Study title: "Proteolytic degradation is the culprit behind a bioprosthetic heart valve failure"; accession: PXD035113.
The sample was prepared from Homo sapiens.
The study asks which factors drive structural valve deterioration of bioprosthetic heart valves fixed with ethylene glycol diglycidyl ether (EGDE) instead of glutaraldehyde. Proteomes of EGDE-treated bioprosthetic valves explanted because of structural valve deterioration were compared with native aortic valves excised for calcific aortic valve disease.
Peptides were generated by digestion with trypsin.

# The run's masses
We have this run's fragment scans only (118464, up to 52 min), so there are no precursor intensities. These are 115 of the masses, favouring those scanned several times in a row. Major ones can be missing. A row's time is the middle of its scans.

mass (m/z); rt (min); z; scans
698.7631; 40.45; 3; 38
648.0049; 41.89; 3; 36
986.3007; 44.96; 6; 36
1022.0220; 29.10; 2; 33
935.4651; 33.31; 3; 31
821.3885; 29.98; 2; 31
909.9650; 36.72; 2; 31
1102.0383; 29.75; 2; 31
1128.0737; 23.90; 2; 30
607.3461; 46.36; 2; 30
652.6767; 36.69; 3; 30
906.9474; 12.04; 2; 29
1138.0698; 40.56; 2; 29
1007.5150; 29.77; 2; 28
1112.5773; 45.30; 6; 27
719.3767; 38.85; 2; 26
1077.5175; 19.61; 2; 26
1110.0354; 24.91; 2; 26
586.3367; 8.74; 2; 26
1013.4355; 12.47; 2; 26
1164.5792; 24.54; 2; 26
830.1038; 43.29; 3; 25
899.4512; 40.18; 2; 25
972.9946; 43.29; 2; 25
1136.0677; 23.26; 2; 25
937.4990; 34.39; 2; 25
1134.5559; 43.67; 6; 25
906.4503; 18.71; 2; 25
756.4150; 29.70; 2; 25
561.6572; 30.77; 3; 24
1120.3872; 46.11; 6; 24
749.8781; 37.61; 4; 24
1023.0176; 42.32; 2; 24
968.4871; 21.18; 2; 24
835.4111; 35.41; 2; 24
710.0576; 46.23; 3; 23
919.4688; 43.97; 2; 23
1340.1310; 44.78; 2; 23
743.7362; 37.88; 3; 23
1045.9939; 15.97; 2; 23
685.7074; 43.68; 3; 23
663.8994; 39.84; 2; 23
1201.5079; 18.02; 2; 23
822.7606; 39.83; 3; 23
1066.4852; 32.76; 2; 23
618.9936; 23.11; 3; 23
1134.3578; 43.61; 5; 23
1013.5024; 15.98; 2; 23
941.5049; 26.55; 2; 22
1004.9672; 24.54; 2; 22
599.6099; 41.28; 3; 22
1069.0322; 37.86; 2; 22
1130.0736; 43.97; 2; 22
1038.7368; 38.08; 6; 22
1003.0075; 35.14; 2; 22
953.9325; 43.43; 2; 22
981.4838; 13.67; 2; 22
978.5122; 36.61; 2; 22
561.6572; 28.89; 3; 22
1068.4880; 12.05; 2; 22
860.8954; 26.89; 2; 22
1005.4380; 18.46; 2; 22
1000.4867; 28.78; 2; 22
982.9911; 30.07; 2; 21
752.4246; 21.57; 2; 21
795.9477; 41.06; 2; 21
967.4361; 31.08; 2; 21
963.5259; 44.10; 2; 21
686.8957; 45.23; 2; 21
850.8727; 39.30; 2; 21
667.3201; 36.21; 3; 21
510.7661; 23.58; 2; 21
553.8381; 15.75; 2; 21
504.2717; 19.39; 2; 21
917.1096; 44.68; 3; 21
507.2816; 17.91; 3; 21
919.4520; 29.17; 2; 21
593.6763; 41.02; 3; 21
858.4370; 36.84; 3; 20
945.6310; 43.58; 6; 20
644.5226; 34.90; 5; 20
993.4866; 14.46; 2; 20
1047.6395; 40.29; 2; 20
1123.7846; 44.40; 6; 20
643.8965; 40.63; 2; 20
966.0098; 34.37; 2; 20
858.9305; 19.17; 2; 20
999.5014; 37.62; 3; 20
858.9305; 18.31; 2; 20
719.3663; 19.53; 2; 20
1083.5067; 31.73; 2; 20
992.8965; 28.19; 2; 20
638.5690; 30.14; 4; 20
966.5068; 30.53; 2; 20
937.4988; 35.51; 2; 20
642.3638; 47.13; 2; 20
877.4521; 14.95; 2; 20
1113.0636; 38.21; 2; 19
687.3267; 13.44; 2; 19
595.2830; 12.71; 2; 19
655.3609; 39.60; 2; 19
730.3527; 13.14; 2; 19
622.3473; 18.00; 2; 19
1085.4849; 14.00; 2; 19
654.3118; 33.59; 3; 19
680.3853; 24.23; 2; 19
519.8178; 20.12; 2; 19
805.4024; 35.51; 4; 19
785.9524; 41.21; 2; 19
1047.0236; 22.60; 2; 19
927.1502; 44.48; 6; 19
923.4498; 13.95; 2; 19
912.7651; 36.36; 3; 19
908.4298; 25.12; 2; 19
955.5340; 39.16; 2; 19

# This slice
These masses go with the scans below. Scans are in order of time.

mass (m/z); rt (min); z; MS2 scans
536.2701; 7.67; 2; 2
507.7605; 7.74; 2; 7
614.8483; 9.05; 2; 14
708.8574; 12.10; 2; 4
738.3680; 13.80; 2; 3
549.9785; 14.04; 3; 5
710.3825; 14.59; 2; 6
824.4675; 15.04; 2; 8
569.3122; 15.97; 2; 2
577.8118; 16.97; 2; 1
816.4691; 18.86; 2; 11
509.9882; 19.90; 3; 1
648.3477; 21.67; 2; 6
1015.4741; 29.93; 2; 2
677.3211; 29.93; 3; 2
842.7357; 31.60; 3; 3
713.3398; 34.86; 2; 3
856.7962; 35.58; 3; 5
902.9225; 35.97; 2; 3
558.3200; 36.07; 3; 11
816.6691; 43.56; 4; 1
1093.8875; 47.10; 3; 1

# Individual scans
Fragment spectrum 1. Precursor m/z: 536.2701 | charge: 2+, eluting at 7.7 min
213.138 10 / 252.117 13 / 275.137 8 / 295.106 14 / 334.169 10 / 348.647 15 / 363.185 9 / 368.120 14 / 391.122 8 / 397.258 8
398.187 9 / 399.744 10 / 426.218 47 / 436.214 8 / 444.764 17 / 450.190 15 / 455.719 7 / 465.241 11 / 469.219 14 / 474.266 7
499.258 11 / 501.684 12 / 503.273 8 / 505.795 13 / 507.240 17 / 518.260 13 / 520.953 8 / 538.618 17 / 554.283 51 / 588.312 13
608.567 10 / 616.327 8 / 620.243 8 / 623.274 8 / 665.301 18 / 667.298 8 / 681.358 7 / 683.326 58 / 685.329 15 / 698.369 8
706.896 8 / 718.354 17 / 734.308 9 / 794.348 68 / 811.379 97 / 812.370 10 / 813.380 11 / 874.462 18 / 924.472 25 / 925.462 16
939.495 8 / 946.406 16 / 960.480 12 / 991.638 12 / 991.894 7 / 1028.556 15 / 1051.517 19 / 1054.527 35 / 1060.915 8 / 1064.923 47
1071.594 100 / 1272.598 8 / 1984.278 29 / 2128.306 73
Peak assignments: y3+ 426.218, b4+ 518.260, y4+ 554.283, y5-H2O+ 665.301, y5+ 683.326, b6-H2O+ 685.329, y6-NH3+ 794.348, y6+ 811.379, y7+ 924.472
Possible peptides:
1. FLQEQGH(cam)R, 70%

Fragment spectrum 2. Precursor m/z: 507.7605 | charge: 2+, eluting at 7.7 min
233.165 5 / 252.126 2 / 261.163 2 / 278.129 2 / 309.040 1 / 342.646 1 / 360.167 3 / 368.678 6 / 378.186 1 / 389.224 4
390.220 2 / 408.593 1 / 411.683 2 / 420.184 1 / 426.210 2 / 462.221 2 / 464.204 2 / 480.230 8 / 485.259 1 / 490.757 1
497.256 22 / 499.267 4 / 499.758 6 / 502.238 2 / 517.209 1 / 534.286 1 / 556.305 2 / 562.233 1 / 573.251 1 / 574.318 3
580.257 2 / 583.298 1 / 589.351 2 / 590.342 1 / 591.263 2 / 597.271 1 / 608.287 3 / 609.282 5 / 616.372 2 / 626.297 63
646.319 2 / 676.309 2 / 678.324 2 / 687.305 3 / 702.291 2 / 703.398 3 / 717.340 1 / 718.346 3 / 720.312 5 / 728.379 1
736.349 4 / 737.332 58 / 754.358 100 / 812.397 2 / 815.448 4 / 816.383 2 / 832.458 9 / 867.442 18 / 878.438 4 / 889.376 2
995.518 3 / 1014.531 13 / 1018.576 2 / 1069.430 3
Peak assignments: a2+ 233.165, b2+ 261.163, y6-H2O++ 368.678, b3+ 389.224, y4-NH3+ 480.230, y4+ 497.256, y5-H2O+ 608.287, y5-NH3+ 609.282, y5+ 626.297, b5+ 646.319, y6-H2O+ 736.349, y6-NH3+ 737.332, y6+ 754.358, y7+ 867.442
Possible peptides:
1. FLQEQGHR, 99%

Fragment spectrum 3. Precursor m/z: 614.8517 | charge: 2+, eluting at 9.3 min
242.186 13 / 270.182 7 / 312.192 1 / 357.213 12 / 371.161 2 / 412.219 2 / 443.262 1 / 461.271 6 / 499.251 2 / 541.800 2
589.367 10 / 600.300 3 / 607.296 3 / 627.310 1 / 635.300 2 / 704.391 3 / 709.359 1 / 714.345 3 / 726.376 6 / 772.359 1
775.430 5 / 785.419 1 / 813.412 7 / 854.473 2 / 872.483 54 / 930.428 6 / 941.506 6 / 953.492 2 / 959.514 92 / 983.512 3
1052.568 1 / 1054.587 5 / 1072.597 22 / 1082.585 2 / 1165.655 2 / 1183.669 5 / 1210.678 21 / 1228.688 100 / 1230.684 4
Peak assignments: a2+ 242.186, b2+ 270.182, b3+ 357.213, internal PADK 412.219, y4-H2O+ 443.262, y4+ 461.271, b10++ 541.800, y5+ 589.367, internal PADKTN 627.310, y6+ 704.391, y7+ 775.430, y8-H2O+ 854.473, y8+ 872.483, y9-H2O+ 941.506, y9+ 959.514, b9+ 983.512, y10-H2O+ 1054.587, y10+ 1072.597, b10+ 1082.585, precursor+ 1228.688
Possible peptides:
1. (cam)-VLSPADKTNVK, 80%

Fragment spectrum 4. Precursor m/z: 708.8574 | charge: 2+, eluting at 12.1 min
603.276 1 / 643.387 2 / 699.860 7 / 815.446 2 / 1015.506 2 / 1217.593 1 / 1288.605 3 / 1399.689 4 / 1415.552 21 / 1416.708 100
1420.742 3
Peak assignments: y6+ 643.387, precursor-H2O++ 699.860, y8+ 815.446, y10+ 1015.506, y12+ 1217.593, y13+ 1288.605, precursor+ 1416.708
Possible peptides:
1. KASDAEGDVAALNR, 90%

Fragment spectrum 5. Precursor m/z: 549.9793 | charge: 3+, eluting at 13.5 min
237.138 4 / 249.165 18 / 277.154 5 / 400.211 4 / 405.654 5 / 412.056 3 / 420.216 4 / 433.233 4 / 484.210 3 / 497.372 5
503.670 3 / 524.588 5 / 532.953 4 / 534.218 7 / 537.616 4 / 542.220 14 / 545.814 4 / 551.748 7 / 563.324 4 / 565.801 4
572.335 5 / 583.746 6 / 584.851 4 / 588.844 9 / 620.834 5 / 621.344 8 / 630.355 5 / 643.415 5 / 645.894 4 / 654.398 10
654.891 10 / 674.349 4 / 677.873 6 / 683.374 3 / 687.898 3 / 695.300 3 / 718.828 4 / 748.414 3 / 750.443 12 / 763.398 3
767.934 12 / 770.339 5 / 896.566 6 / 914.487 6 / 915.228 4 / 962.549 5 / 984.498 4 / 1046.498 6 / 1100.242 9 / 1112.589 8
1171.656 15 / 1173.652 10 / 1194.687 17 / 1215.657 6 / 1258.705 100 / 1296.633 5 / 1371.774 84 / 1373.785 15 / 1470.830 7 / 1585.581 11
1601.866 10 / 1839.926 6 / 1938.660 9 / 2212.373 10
Peak assignments: b2+ 277.154, y12-H2O++ 620.834, y12-NH3++ 621.344, y6+ 643.415, y13-NH3++ 677.873, y14++ 767.934, y8+ 896.566, y11+ 1171.656, y12-CH4SO+ 1194.687, y12+ 1258.705, y13+ 1371.774
Possible peptides:
1. IYISGM(ox)APRPSLAKK, 35%

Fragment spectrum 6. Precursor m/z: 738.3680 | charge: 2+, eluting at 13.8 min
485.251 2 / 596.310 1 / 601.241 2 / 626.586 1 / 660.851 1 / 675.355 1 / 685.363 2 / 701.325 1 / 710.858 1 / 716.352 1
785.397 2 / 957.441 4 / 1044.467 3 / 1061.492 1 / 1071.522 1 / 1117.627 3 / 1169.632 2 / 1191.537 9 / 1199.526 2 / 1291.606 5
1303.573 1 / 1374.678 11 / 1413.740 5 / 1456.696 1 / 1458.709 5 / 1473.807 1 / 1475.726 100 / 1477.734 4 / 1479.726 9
Peak assignments: y3+ 485.251, y6+ 785.397, y8+ 957.441, y9+ 1044.467, y10+ 1191.537, precursor+ 1475.726
Possible peptides:
1. K(cam)VFSGDGKDFYR, 20%
2. (cam)-KVFSGDGKDFYR, 15%

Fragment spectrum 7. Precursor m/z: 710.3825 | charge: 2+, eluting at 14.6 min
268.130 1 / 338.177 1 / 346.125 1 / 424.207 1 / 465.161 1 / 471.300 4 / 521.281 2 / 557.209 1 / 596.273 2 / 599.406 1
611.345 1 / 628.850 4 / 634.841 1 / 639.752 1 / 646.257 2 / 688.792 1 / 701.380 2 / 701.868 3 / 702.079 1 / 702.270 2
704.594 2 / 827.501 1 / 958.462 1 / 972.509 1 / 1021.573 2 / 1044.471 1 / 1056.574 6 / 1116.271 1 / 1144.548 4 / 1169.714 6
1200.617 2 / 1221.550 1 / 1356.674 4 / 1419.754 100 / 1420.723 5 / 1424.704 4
Peak assignments: y4+ 471.300, y5+ 599.406, y11++ 628.850, precursor-H2O++ 701.380, precursor-NH3++ 701.868, y7+ 827.501, y9+ 1056.574, precursor+ 1419.754
Possible peptides:
1. YSLNDDLKPAKR, 90%

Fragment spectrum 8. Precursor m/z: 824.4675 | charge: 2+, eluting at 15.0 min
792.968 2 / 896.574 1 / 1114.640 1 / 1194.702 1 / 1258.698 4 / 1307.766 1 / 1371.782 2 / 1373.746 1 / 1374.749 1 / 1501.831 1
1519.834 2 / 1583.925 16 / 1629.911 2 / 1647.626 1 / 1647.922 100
Peak assignments: y8+ 896.574, y10+ 1114.640, y12-CH4SO+ 1194.702, y12+ 1258.698, y13+ 1371.782, b13+ 1373.746, b13+ 13C 1374.749, b14+ 1501.831
Possible peptides:
1. IYISGM(ox)APRPSLAKK, 90%

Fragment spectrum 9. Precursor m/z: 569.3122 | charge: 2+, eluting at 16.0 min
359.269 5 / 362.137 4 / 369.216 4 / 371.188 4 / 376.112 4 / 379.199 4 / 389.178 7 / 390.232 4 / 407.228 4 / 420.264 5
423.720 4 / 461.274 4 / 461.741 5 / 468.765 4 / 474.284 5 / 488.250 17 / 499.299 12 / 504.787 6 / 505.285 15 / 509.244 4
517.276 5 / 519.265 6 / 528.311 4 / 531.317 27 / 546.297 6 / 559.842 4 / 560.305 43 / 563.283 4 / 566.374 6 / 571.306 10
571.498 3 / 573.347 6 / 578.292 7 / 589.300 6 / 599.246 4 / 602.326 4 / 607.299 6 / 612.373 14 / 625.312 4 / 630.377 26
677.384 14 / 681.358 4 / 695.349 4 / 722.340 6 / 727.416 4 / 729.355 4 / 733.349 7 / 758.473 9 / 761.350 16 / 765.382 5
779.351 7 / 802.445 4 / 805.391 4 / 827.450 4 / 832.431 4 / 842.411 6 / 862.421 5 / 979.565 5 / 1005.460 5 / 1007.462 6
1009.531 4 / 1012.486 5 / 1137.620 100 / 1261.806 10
Peak assignments: y3+ 359.269, b3-H2O+ 362.137, internal VGDV 371.188, y8++ 461.274, y4+ 474.284, y9++ 504.787, y5+ 531.317, precursor-H2O++ 560.305, b5-H2O+ 589.300, b5+ 607.299, y6-H2O+ 612.373, y6+ 630.377, y7+ 758.473, b7-H2O+ 761.350, b7+ 779.351
Possible peptides:
1. ESYKVGDVLK, 99%

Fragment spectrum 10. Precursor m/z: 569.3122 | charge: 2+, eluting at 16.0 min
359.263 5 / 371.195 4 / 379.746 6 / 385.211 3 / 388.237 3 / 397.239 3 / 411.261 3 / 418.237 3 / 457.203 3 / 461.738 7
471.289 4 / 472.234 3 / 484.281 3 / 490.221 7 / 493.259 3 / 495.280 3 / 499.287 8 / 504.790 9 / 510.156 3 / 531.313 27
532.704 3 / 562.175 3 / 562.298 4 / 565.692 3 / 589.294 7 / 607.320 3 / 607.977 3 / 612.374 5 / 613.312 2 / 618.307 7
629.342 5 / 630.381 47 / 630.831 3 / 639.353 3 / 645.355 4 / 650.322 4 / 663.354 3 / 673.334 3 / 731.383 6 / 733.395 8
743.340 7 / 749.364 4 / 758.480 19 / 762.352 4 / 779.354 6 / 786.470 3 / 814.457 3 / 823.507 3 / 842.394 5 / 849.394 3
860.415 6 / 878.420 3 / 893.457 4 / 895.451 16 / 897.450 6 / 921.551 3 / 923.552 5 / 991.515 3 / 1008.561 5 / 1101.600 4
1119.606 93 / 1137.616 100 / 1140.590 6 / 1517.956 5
The same precursor as scan 9 and at about the same time. Shared peaks include scan 9's b7+, y3+, y5+, y6+, y7+ and y9++.
Peak assignments: y3+ 359.263, internal VGDV 371.195, y7++ 379.746, internal GDVL 385.211, b4-H2O+ 490.221, y9++ 504.790, y5+ 531.313, b5-H2O+ 589.294, b5+ 607.320, y6-H2O+ 612.374, y6+ 630.381, y7+ 758.480, b7+ 779.354, b8-H2O+ 860.415, b8+ 878.420, y8+ 921.551, b9+ 991.515, y9+ 1008.561, precursor+ 1137.616
Possible peptides:
1. ESYKVGDVLK, 99%

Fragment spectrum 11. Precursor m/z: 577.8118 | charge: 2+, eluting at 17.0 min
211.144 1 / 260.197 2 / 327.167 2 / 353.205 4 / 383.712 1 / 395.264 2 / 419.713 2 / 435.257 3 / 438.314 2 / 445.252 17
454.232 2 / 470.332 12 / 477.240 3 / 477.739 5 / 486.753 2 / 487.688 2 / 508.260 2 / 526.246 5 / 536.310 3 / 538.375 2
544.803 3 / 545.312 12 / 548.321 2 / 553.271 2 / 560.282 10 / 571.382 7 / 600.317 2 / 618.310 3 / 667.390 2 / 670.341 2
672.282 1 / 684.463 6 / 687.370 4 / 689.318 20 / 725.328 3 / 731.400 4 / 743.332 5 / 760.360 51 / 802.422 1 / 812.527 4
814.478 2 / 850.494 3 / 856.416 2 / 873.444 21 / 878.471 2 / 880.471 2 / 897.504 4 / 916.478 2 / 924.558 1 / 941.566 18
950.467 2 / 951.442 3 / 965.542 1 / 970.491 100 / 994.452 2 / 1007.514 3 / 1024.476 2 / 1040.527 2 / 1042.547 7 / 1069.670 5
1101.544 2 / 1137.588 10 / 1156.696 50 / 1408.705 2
Peak assignments: internal PL 211.144, b4+ 395.264, y4+ 445.252, y9-NH3++ 477.240, y5+ 560.282, y6+ 689.318, y7-NH3+ 743.332, y7+ 760.360, y8-NH3+ 856.416, y8+ 873.444, b9+ 965.542, y9+ 970.491
Possible peptides:
1. LAPLAEDVRGN, 99%

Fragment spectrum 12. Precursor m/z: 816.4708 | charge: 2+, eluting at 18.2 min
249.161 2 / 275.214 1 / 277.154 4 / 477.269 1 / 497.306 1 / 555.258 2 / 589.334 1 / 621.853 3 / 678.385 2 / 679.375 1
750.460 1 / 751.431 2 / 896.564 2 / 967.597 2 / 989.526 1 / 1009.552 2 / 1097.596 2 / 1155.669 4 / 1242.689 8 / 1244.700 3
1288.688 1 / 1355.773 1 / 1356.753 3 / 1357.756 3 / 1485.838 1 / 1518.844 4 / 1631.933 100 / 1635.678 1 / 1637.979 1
Compared with scan 8, the neutral mass is about 15.99 Da lighter. The peaks in common include scan 8's y8+. Moved by the same mass: scan 8's b13+ to 1357.756, b14+ to 1485.838, y12+ to 1242.689, y13+ to 1355.773.
Peak assignments: a2+ 249.161, b2+ 277.154, b4+ 477.269, internal PSLAK 497.306, y12++ 621.853, y13++ 678.385, b13++ 679.375, y8+ 896.564, y9+ 967.597, b9+ 989.526, y11+ 1155.669, y12+ 1242.689, y13+ 1355.773, b13+ 1357.756, b14+ 1485.838, y14+ 1518.844, precursor+ 1631.933
Possible peptides:
1. IYISGMAPRPSLAKK, 99%

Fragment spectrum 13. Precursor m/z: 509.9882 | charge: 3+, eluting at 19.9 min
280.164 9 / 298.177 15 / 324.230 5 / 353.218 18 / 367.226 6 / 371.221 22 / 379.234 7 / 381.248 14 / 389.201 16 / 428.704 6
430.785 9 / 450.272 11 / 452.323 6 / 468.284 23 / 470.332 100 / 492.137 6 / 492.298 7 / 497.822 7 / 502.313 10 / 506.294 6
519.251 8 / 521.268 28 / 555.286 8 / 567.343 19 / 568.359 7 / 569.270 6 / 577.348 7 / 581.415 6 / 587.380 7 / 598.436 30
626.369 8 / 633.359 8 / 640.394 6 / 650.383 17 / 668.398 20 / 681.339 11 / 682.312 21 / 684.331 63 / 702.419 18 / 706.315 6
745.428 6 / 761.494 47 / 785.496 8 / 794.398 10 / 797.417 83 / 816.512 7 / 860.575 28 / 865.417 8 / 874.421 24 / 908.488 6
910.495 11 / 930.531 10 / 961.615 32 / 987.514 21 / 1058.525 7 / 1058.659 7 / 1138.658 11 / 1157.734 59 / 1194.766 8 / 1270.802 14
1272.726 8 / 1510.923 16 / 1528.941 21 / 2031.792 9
Peak assignments: internal PVT-H2O 280.164, internal PVT 298.177, internal PII 324.230, b3-H2O+ 353.218, y6++ 381.248, y7++ 430.785, b4-H2O+ 450.272, y4-H2O+ 452.323, b4+ 468.284, y4+ 470.332, b5+ 567.343, y5+ 598.436, b11-NH3++ 626.369, b6-H2O+ 650.383, b6+ 668.398, y6+ 761.494, y7+ 860.575, b8+ 930.531, y8+ 961.615, b10-NH3+ 1138.658, y10+ 1157.734, y11+ 1270.802
Possible peptides:
1. KEIPVTVYKPIIK, 99%

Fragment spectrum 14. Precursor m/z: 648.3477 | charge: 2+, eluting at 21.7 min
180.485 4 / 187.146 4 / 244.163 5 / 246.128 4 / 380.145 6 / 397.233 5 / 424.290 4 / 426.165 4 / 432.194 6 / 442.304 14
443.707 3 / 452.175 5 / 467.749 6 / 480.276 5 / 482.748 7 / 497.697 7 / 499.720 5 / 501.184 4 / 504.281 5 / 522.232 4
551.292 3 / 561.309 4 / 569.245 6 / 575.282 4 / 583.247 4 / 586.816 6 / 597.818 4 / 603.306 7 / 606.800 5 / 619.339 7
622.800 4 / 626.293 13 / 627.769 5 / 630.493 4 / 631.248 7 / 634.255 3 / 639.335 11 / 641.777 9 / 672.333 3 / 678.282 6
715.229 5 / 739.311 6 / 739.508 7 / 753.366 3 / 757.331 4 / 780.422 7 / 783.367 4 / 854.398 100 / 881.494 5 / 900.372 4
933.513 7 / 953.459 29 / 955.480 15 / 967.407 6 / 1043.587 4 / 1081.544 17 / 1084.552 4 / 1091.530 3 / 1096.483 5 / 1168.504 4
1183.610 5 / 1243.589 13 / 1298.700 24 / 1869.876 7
Peak assignments: a2+ 187.146, b4-H2O+ 424.290, b4+ 442.304, b8++ 482.748, b11++ 575.282, y11++ 597.818, y6+ 626.293, precursor-H2O++ 639.335, y7+ 757.331, y8+ 854.398, y9+ 953.459, y10+ 1081.544
Possible peptides:
1. TIKVPMMYGAGK, 99%

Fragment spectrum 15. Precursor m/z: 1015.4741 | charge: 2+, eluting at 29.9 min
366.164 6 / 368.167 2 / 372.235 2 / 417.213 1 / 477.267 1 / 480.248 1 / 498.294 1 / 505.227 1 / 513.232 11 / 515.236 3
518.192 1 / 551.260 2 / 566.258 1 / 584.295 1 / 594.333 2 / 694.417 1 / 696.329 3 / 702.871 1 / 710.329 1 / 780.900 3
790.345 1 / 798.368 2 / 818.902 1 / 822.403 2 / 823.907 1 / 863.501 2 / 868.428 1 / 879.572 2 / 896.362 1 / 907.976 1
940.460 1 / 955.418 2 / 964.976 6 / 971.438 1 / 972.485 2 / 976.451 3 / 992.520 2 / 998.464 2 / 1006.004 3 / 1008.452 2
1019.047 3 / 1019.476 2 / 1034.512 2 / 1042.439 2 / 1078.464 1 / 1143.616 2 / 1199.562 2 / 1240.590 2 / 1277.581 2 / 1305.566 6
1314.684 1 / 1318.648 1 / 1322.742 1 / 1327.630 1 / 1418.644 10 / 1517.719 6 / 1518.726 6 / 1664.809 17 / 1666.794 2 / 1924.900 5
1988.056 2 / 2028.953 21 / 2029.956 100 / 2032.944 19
Peak assignments: y3+ 366.164, b4-H2O+ 417.213, y4+ 513.232, b5+ 566.258, b7+ 790.345, y13++ 798.368, y16-NH3++ 971.438, y8-H2O+ 972.485, y10+ 1240.590, b11+ 1305.566, y11+ 1327.630, b12+ 1418.644, b13+ 1517.719, b13+ 13C 1518.726, b16+ 1924.900
Possible peptides:
1. AYISMHSYSQHIVFPYS, 99%

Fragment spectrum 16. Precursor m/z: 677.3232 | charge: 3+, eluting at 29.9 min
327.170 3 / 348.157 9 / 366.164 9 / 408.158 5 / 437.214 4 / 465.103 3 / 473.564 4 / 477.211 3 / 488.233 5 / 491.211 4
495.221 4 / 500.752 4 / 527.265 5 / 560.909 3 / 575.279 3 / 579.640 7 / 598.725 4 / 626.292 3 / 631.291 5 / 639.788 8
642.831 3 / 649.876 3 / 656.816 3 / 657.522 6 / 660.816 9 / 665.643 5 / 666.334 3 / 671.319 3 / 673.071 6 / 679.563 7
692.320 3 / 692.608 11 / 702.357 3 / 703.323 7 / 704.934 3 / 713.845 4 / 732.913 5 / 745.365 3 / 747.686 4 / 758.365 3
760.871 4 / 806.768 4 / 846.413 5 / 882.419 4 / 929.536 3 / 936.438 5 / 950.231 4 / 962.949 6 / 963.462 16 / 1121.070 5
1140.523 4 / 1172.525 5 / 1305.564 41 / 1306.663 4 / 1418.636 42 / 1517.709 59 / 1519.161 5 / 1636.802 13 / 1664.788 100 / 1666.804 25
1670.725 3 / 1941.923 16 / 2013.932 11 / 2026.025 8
Peak assignments: y3-H2O+ 348.157, y3+ 366.164, b8++ 477.211, y4-H2O+ 495.221, precursor-H2O+++ 671.319, b6+ 703.323, b16++ 962.949, b11+ 1305.564, b12+ 1418.636, b13+ 1517.709, b14+ 1664.788
Possible peptides:
1. AYISMHSYSQHIVFPYS, 35%

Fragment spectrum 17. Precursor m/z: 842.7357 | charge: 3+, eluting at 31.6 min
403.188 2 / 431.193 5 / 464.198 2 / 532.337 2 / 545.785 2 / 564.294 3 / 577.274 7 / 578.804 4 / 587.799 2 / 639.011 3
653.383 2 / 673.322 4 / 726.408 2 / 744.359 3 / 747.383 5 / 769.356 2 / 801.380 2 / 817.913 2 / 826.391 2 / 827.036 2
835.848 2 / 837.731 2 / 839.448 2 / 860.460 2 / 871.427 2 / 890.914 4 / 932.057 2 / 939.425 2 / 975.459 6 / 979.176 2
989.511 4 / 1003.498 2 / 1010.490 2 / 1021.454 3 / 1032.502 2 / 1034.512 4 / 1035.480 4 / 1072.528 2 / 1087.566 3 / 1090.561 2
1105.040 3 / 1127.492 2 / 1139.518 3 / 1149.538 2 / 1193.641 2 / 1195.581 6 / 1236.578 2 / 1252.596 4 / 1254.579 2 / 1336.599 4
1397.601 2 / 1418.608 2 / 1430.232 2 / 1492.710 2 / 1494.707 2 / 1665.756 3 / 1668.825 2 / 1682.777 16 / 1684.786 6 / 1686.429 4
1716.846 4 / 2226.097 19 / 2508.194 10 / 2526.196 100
Peak assignments: b3+ 464.198, b9++ 545.785, b4+ 577.274, b6+ 747.383, y13++ 769.356, b7+ 860.460, y8+ 871.427, y17++ 975.459, b8+ 989.511, b9-H2O+ 1072.528, b9+ 1090.561, y19-NH3++ 1105.040, y10+ 1149.538, y12-H2O+ 1418.608, b12+ 1492.710, y19+ 2226.097, precursor+ 2526.196
Possible peptides:
1. HYYIGIIETTWDYASDHGEKK, 99%

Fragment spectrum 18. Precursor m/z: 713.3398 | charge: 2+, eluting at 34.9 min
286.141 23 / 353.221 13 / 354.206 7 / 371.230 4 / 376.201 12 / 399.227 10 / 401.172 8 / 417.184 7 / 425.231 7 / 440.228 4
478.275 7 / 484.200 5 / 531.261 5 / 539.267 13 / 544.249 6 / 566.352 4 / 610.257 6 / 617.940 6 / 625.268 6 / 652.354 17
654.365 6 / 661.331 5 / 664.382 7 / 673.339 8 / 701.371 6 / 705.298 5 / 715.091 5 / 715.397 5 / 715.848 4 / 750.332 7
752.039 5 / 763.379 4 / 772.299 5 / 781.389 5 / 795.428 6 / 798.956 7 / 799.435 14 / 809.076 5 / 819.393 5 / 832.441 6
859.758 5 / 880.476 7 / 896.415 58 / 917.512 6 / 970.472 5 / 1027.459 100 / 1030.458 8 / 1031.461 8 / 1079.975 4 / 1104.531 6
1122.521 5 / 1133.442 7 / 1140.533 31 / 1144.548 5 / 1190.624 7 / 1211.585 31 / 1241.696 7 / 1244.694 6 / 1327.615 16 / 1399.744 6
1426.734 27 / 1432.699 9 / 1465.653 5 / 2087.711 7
Peak assignments: b3+ 286.141, a4+ 371.230, b4+ 399.227, y4+ 539.267, y5+ 652.354, y6-H2O+ 763.379, y6+ 781.389, y7+ 896.415, y8+ 1027.459, y9-H2O+ 1122.521, y9+ 1140.533, y10+ 1211.585
Possible peptides:
1. VDALMDEINFMK, 99%

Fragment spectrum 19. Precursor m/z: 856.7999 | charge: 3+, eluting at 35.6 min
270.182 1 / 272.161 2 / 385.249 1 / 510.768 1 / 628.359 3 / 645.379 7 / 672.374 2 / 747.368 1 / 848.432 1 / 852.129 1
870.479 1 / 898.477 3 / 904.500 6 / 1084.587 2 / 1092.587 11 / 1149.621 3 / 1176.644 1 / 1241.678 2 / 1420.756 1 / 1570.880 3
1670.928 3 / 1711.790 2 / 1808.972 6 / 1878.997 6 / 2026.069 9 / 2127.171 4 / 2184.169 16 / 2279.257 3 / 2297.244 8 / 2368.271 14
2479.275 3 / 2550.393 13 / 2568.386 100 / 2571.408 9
Peak assignments: b3+ 272.161, b4+ 385.249, y5-NH3+ 628.359, y5+ 645.379, b7-H2O+ 672.374, b9+ 898.477, y17++ 904.500, y21++ 1092.587, b12-H2O+ 1149.621, b15-H2O+ 1420.756, y16+ 1670.928, b19+ 1808.972, y18+ 1878.997, y19+ 2026.069, y20+ 2127.171, y21+ 2184.169, y22-H2O+ 2279.257, y22+ 2297.244, y23+ 2368.271, precursor+ 2568.386
Possible peptides:
1. SLALGTFAHTPALASLGLSN(deam)NRLSR, 85%

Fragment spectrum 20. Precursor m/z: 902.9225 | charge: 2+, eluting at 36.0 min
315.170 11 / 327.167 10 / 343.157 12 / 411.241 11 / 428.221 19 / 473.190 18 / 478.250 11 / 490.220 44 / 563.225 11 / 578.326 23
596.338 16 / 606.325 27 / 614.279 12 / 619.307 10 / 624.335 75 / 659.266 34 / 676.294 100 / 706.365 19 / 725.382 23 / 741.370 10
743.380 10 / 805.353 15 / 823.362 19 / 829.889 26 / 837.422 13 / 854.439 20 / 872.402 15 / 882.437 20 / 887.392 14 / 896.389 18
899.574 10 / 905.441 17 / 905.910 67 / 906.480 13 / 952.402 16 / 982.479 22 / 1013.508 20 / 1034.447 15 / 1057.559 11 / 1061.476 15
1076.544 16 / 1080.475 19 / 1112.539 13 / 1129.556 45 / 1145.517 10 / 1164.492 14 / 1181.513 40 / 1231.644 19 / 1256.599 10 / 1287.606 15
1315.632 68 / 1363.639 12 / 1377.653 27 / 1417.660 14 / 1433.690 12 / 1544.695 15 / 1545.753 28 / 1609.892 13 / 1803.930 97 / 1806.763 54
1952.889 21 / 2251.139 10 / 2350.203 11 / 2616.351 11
Peak assignments: b4+ 428.221, y4-NH3+ 473.190, y4+ 490.220, internal FWDN 563.225, a6+ 596.338, b6-H2O+ 606.325, b6+ 624.335, y5-NH3+ 659.266, y5+ 676.294, b7+ 725.382, y6-H2O+ 805.353, y6+ 823.362, y7+ 952.402, b9+ 982.479, y8+ 1080.475, b10-NH3+ 1112.539, b10+ 1129.556, y9-NH3+ 1164.492, y9+ 1181.513, b11+ 1315.632, y11+ 1377.653, b13+ 1544.695
Possible peptides:
1. EQLGPVTQEFWDNLE, 99%

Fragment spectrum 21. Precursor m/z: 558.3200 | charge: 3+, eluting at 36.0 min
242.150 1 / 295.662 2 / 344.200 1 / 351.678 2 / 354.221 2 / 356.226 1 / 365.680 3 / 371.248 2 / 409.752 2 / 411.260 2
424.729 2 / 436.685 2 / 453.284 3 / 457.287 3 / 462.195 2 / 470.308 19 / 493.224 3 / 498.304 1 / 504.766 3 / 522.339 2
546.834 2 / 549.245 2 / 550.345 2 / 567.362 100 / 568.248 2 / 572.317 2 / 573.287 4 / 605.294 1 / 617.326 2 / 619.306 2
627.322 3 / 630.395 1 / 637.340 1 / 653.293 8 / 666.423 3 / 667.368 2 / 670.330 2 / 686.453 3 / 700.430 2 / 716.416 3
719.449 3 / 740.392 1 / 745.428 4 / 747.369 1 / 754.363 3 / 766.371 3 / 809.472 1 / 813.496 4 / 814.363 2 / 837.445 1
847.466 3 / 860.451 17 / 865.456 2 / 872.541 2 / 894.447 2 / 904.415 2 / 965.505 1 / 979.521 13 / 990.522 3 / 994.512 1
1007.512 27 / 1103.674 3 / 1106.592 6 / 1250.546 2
Peak assignments: b2+ 242.150, y3-NH3+ 356.226, y4-NH3+ 453.284, y4+ 470.308, y5-NH3+ 550.345, y5+ 567.362, y6+ 666.423, y12++ 716.416, b6+ 745.428, y7+ 813.496, b7+ 860.451, a8+ 979.521, b8+ 1007.512, b9+ 1106.592
Possible peptides:
1. LQLKDFDFVPPVVR, 90%

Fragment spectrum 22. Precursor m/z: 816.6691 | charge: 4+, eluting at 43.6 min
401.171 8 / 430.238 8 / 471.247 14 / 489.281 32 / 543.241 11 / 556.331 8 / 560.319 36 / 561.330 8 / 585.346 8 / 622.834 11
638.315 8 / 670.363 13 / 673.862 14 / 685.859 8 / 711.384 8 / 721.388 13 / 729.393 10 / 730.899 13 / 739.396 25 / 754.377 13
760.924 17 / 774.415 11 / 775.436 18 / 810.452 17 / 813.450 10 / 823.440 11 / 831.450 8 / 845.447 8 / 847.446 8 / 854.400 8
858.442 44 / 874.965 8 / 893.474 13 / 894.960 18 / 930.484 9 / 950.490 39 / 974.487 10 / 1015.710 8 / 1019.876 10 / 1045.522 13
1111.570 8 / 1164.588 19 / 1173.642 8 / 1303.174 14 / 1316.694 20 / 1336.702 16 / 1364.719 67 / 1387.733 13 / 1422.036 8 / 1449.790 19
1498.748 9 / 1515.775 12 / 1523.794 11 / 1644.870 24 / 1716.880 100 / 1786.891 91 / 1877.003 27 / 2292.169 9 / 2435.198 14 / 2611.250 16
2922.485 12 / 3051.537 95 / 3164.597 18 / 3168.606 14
Peak assignments: b4+ 471.247, y4+ 489.281, y5+ 560.319, y12++ 622.834, b12-H2O++ 673.862, b6+ 721.388, b13-NH3++ 730.899, b13++ 739.396, y7+ 774.415, y8+ 845.447, y17++ 858.442, b16++ 874.965, b17-H2O++ 930.484, y19++ 950.490, y9+ 974.487, y10+ 1045.522, b10+ 1164.588, y11+ 1173.642, b25++ 1303.174, b12+ 1364.719, y15-NH3+ 1498.748, y15+ 1515.775, y18+ 1786.891, y28+ 2922.485, y29+ 3051.537, y30+ 3164.597
Possible peptides:
1. VLEELHKAEDSLLAAEEAAAKAEADVASLNR, 90%

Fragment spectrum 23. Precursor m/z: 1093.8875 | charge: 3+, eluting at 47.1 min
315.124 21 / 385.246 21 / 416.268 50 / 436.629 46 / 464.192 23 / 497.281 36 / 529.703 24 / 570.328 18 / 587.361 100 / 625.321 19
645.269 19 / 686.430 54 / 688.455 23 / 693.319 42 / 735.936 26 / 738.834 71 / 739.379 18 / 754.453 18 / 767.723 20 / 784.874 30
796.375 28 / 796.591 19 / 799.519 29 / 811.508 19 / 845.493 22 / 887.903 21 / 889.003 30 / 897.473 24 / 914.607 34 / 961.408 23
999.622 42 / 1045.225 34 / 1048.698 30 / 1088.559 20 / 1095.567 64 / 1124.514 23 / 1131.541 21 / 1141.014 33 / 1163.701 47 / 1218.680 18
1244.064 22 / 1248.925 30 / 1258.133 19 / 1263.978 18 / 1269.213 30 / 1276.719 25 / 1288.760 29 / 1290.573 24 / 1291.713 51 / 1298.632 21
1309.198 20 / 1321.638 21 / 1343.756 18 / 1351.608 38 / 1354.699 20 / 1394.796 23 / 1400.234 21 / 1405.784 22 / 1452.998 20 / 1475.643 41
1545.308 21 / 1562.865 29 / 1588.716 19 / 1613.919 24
Peak assignments: y3+ 416.268, b5-H2O+ 464.192, y4-NH3+ 570.328, y4+ 587.361, b6+ 645.269, y5+ 686.430, y6+ 799.519, b9+ 961.408, y8+ 999.622, b12+ 1290.573, y10+ 1291.713, y23-H2O++ 1309.198, b14+ 1475.643, y13+ 1562.865, b15+ 1588.716
Possible peptides:
1. YGGGFYSTQDTINAIEGLTEYSLLVK(carb)QLR, 40%

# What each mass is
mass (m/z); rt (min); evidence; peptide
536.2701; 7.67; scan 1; FLQEQGH(cam)R (uncertain)
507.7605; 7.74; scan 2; FLQEQGHR
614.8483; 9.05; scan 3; (cam)-VLSPADKTNVK (uncertain)
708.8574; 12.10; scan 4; KASDAEGDVAALNR
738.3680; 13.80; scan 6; K(cam)VFSGDGKDFYR (only a guess)
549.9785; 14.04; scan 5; IYISGM(ox)APRPSLAKK (only a guess)
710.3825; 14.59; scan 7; YSLNDDLKPAKR
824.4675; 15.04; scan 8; IYISGM(ox)APRPSLAKK
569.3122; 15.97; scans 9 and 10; ESYKVGDVLK
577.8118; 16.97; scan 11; LAPLAEDVRGN
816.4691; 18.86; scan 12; IYISGMAPRPSLAKK
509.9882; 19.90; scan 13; KEIPVTVYKPIIK
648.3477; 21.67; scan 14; TIKVPMMYGAGK
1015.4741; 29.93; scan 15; AYISMHSYSQHIVFPYS
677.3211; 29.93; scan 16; AYISMHSYSQHIVFPYS (only a guess)
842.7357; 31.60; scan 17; HYYIGIIETTWDYASDHGEKK
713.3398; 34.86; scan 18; VDALMDEINFMK
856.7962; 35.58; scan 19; SLALGTFAHTPALASLGLSN(deam)NRLSR
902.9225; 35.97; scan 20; EQLGPVTQEFWDNLE
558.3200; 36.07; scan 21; LQLKDFDFVPPVVR
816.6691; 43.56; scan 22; VLEELHKAEDSLLAAEEAAAKAEADVASLNR
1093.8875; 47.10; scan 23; YGGGFYSTQDTINAIEGLTEYSLLVK(carb)QLR (only a guess)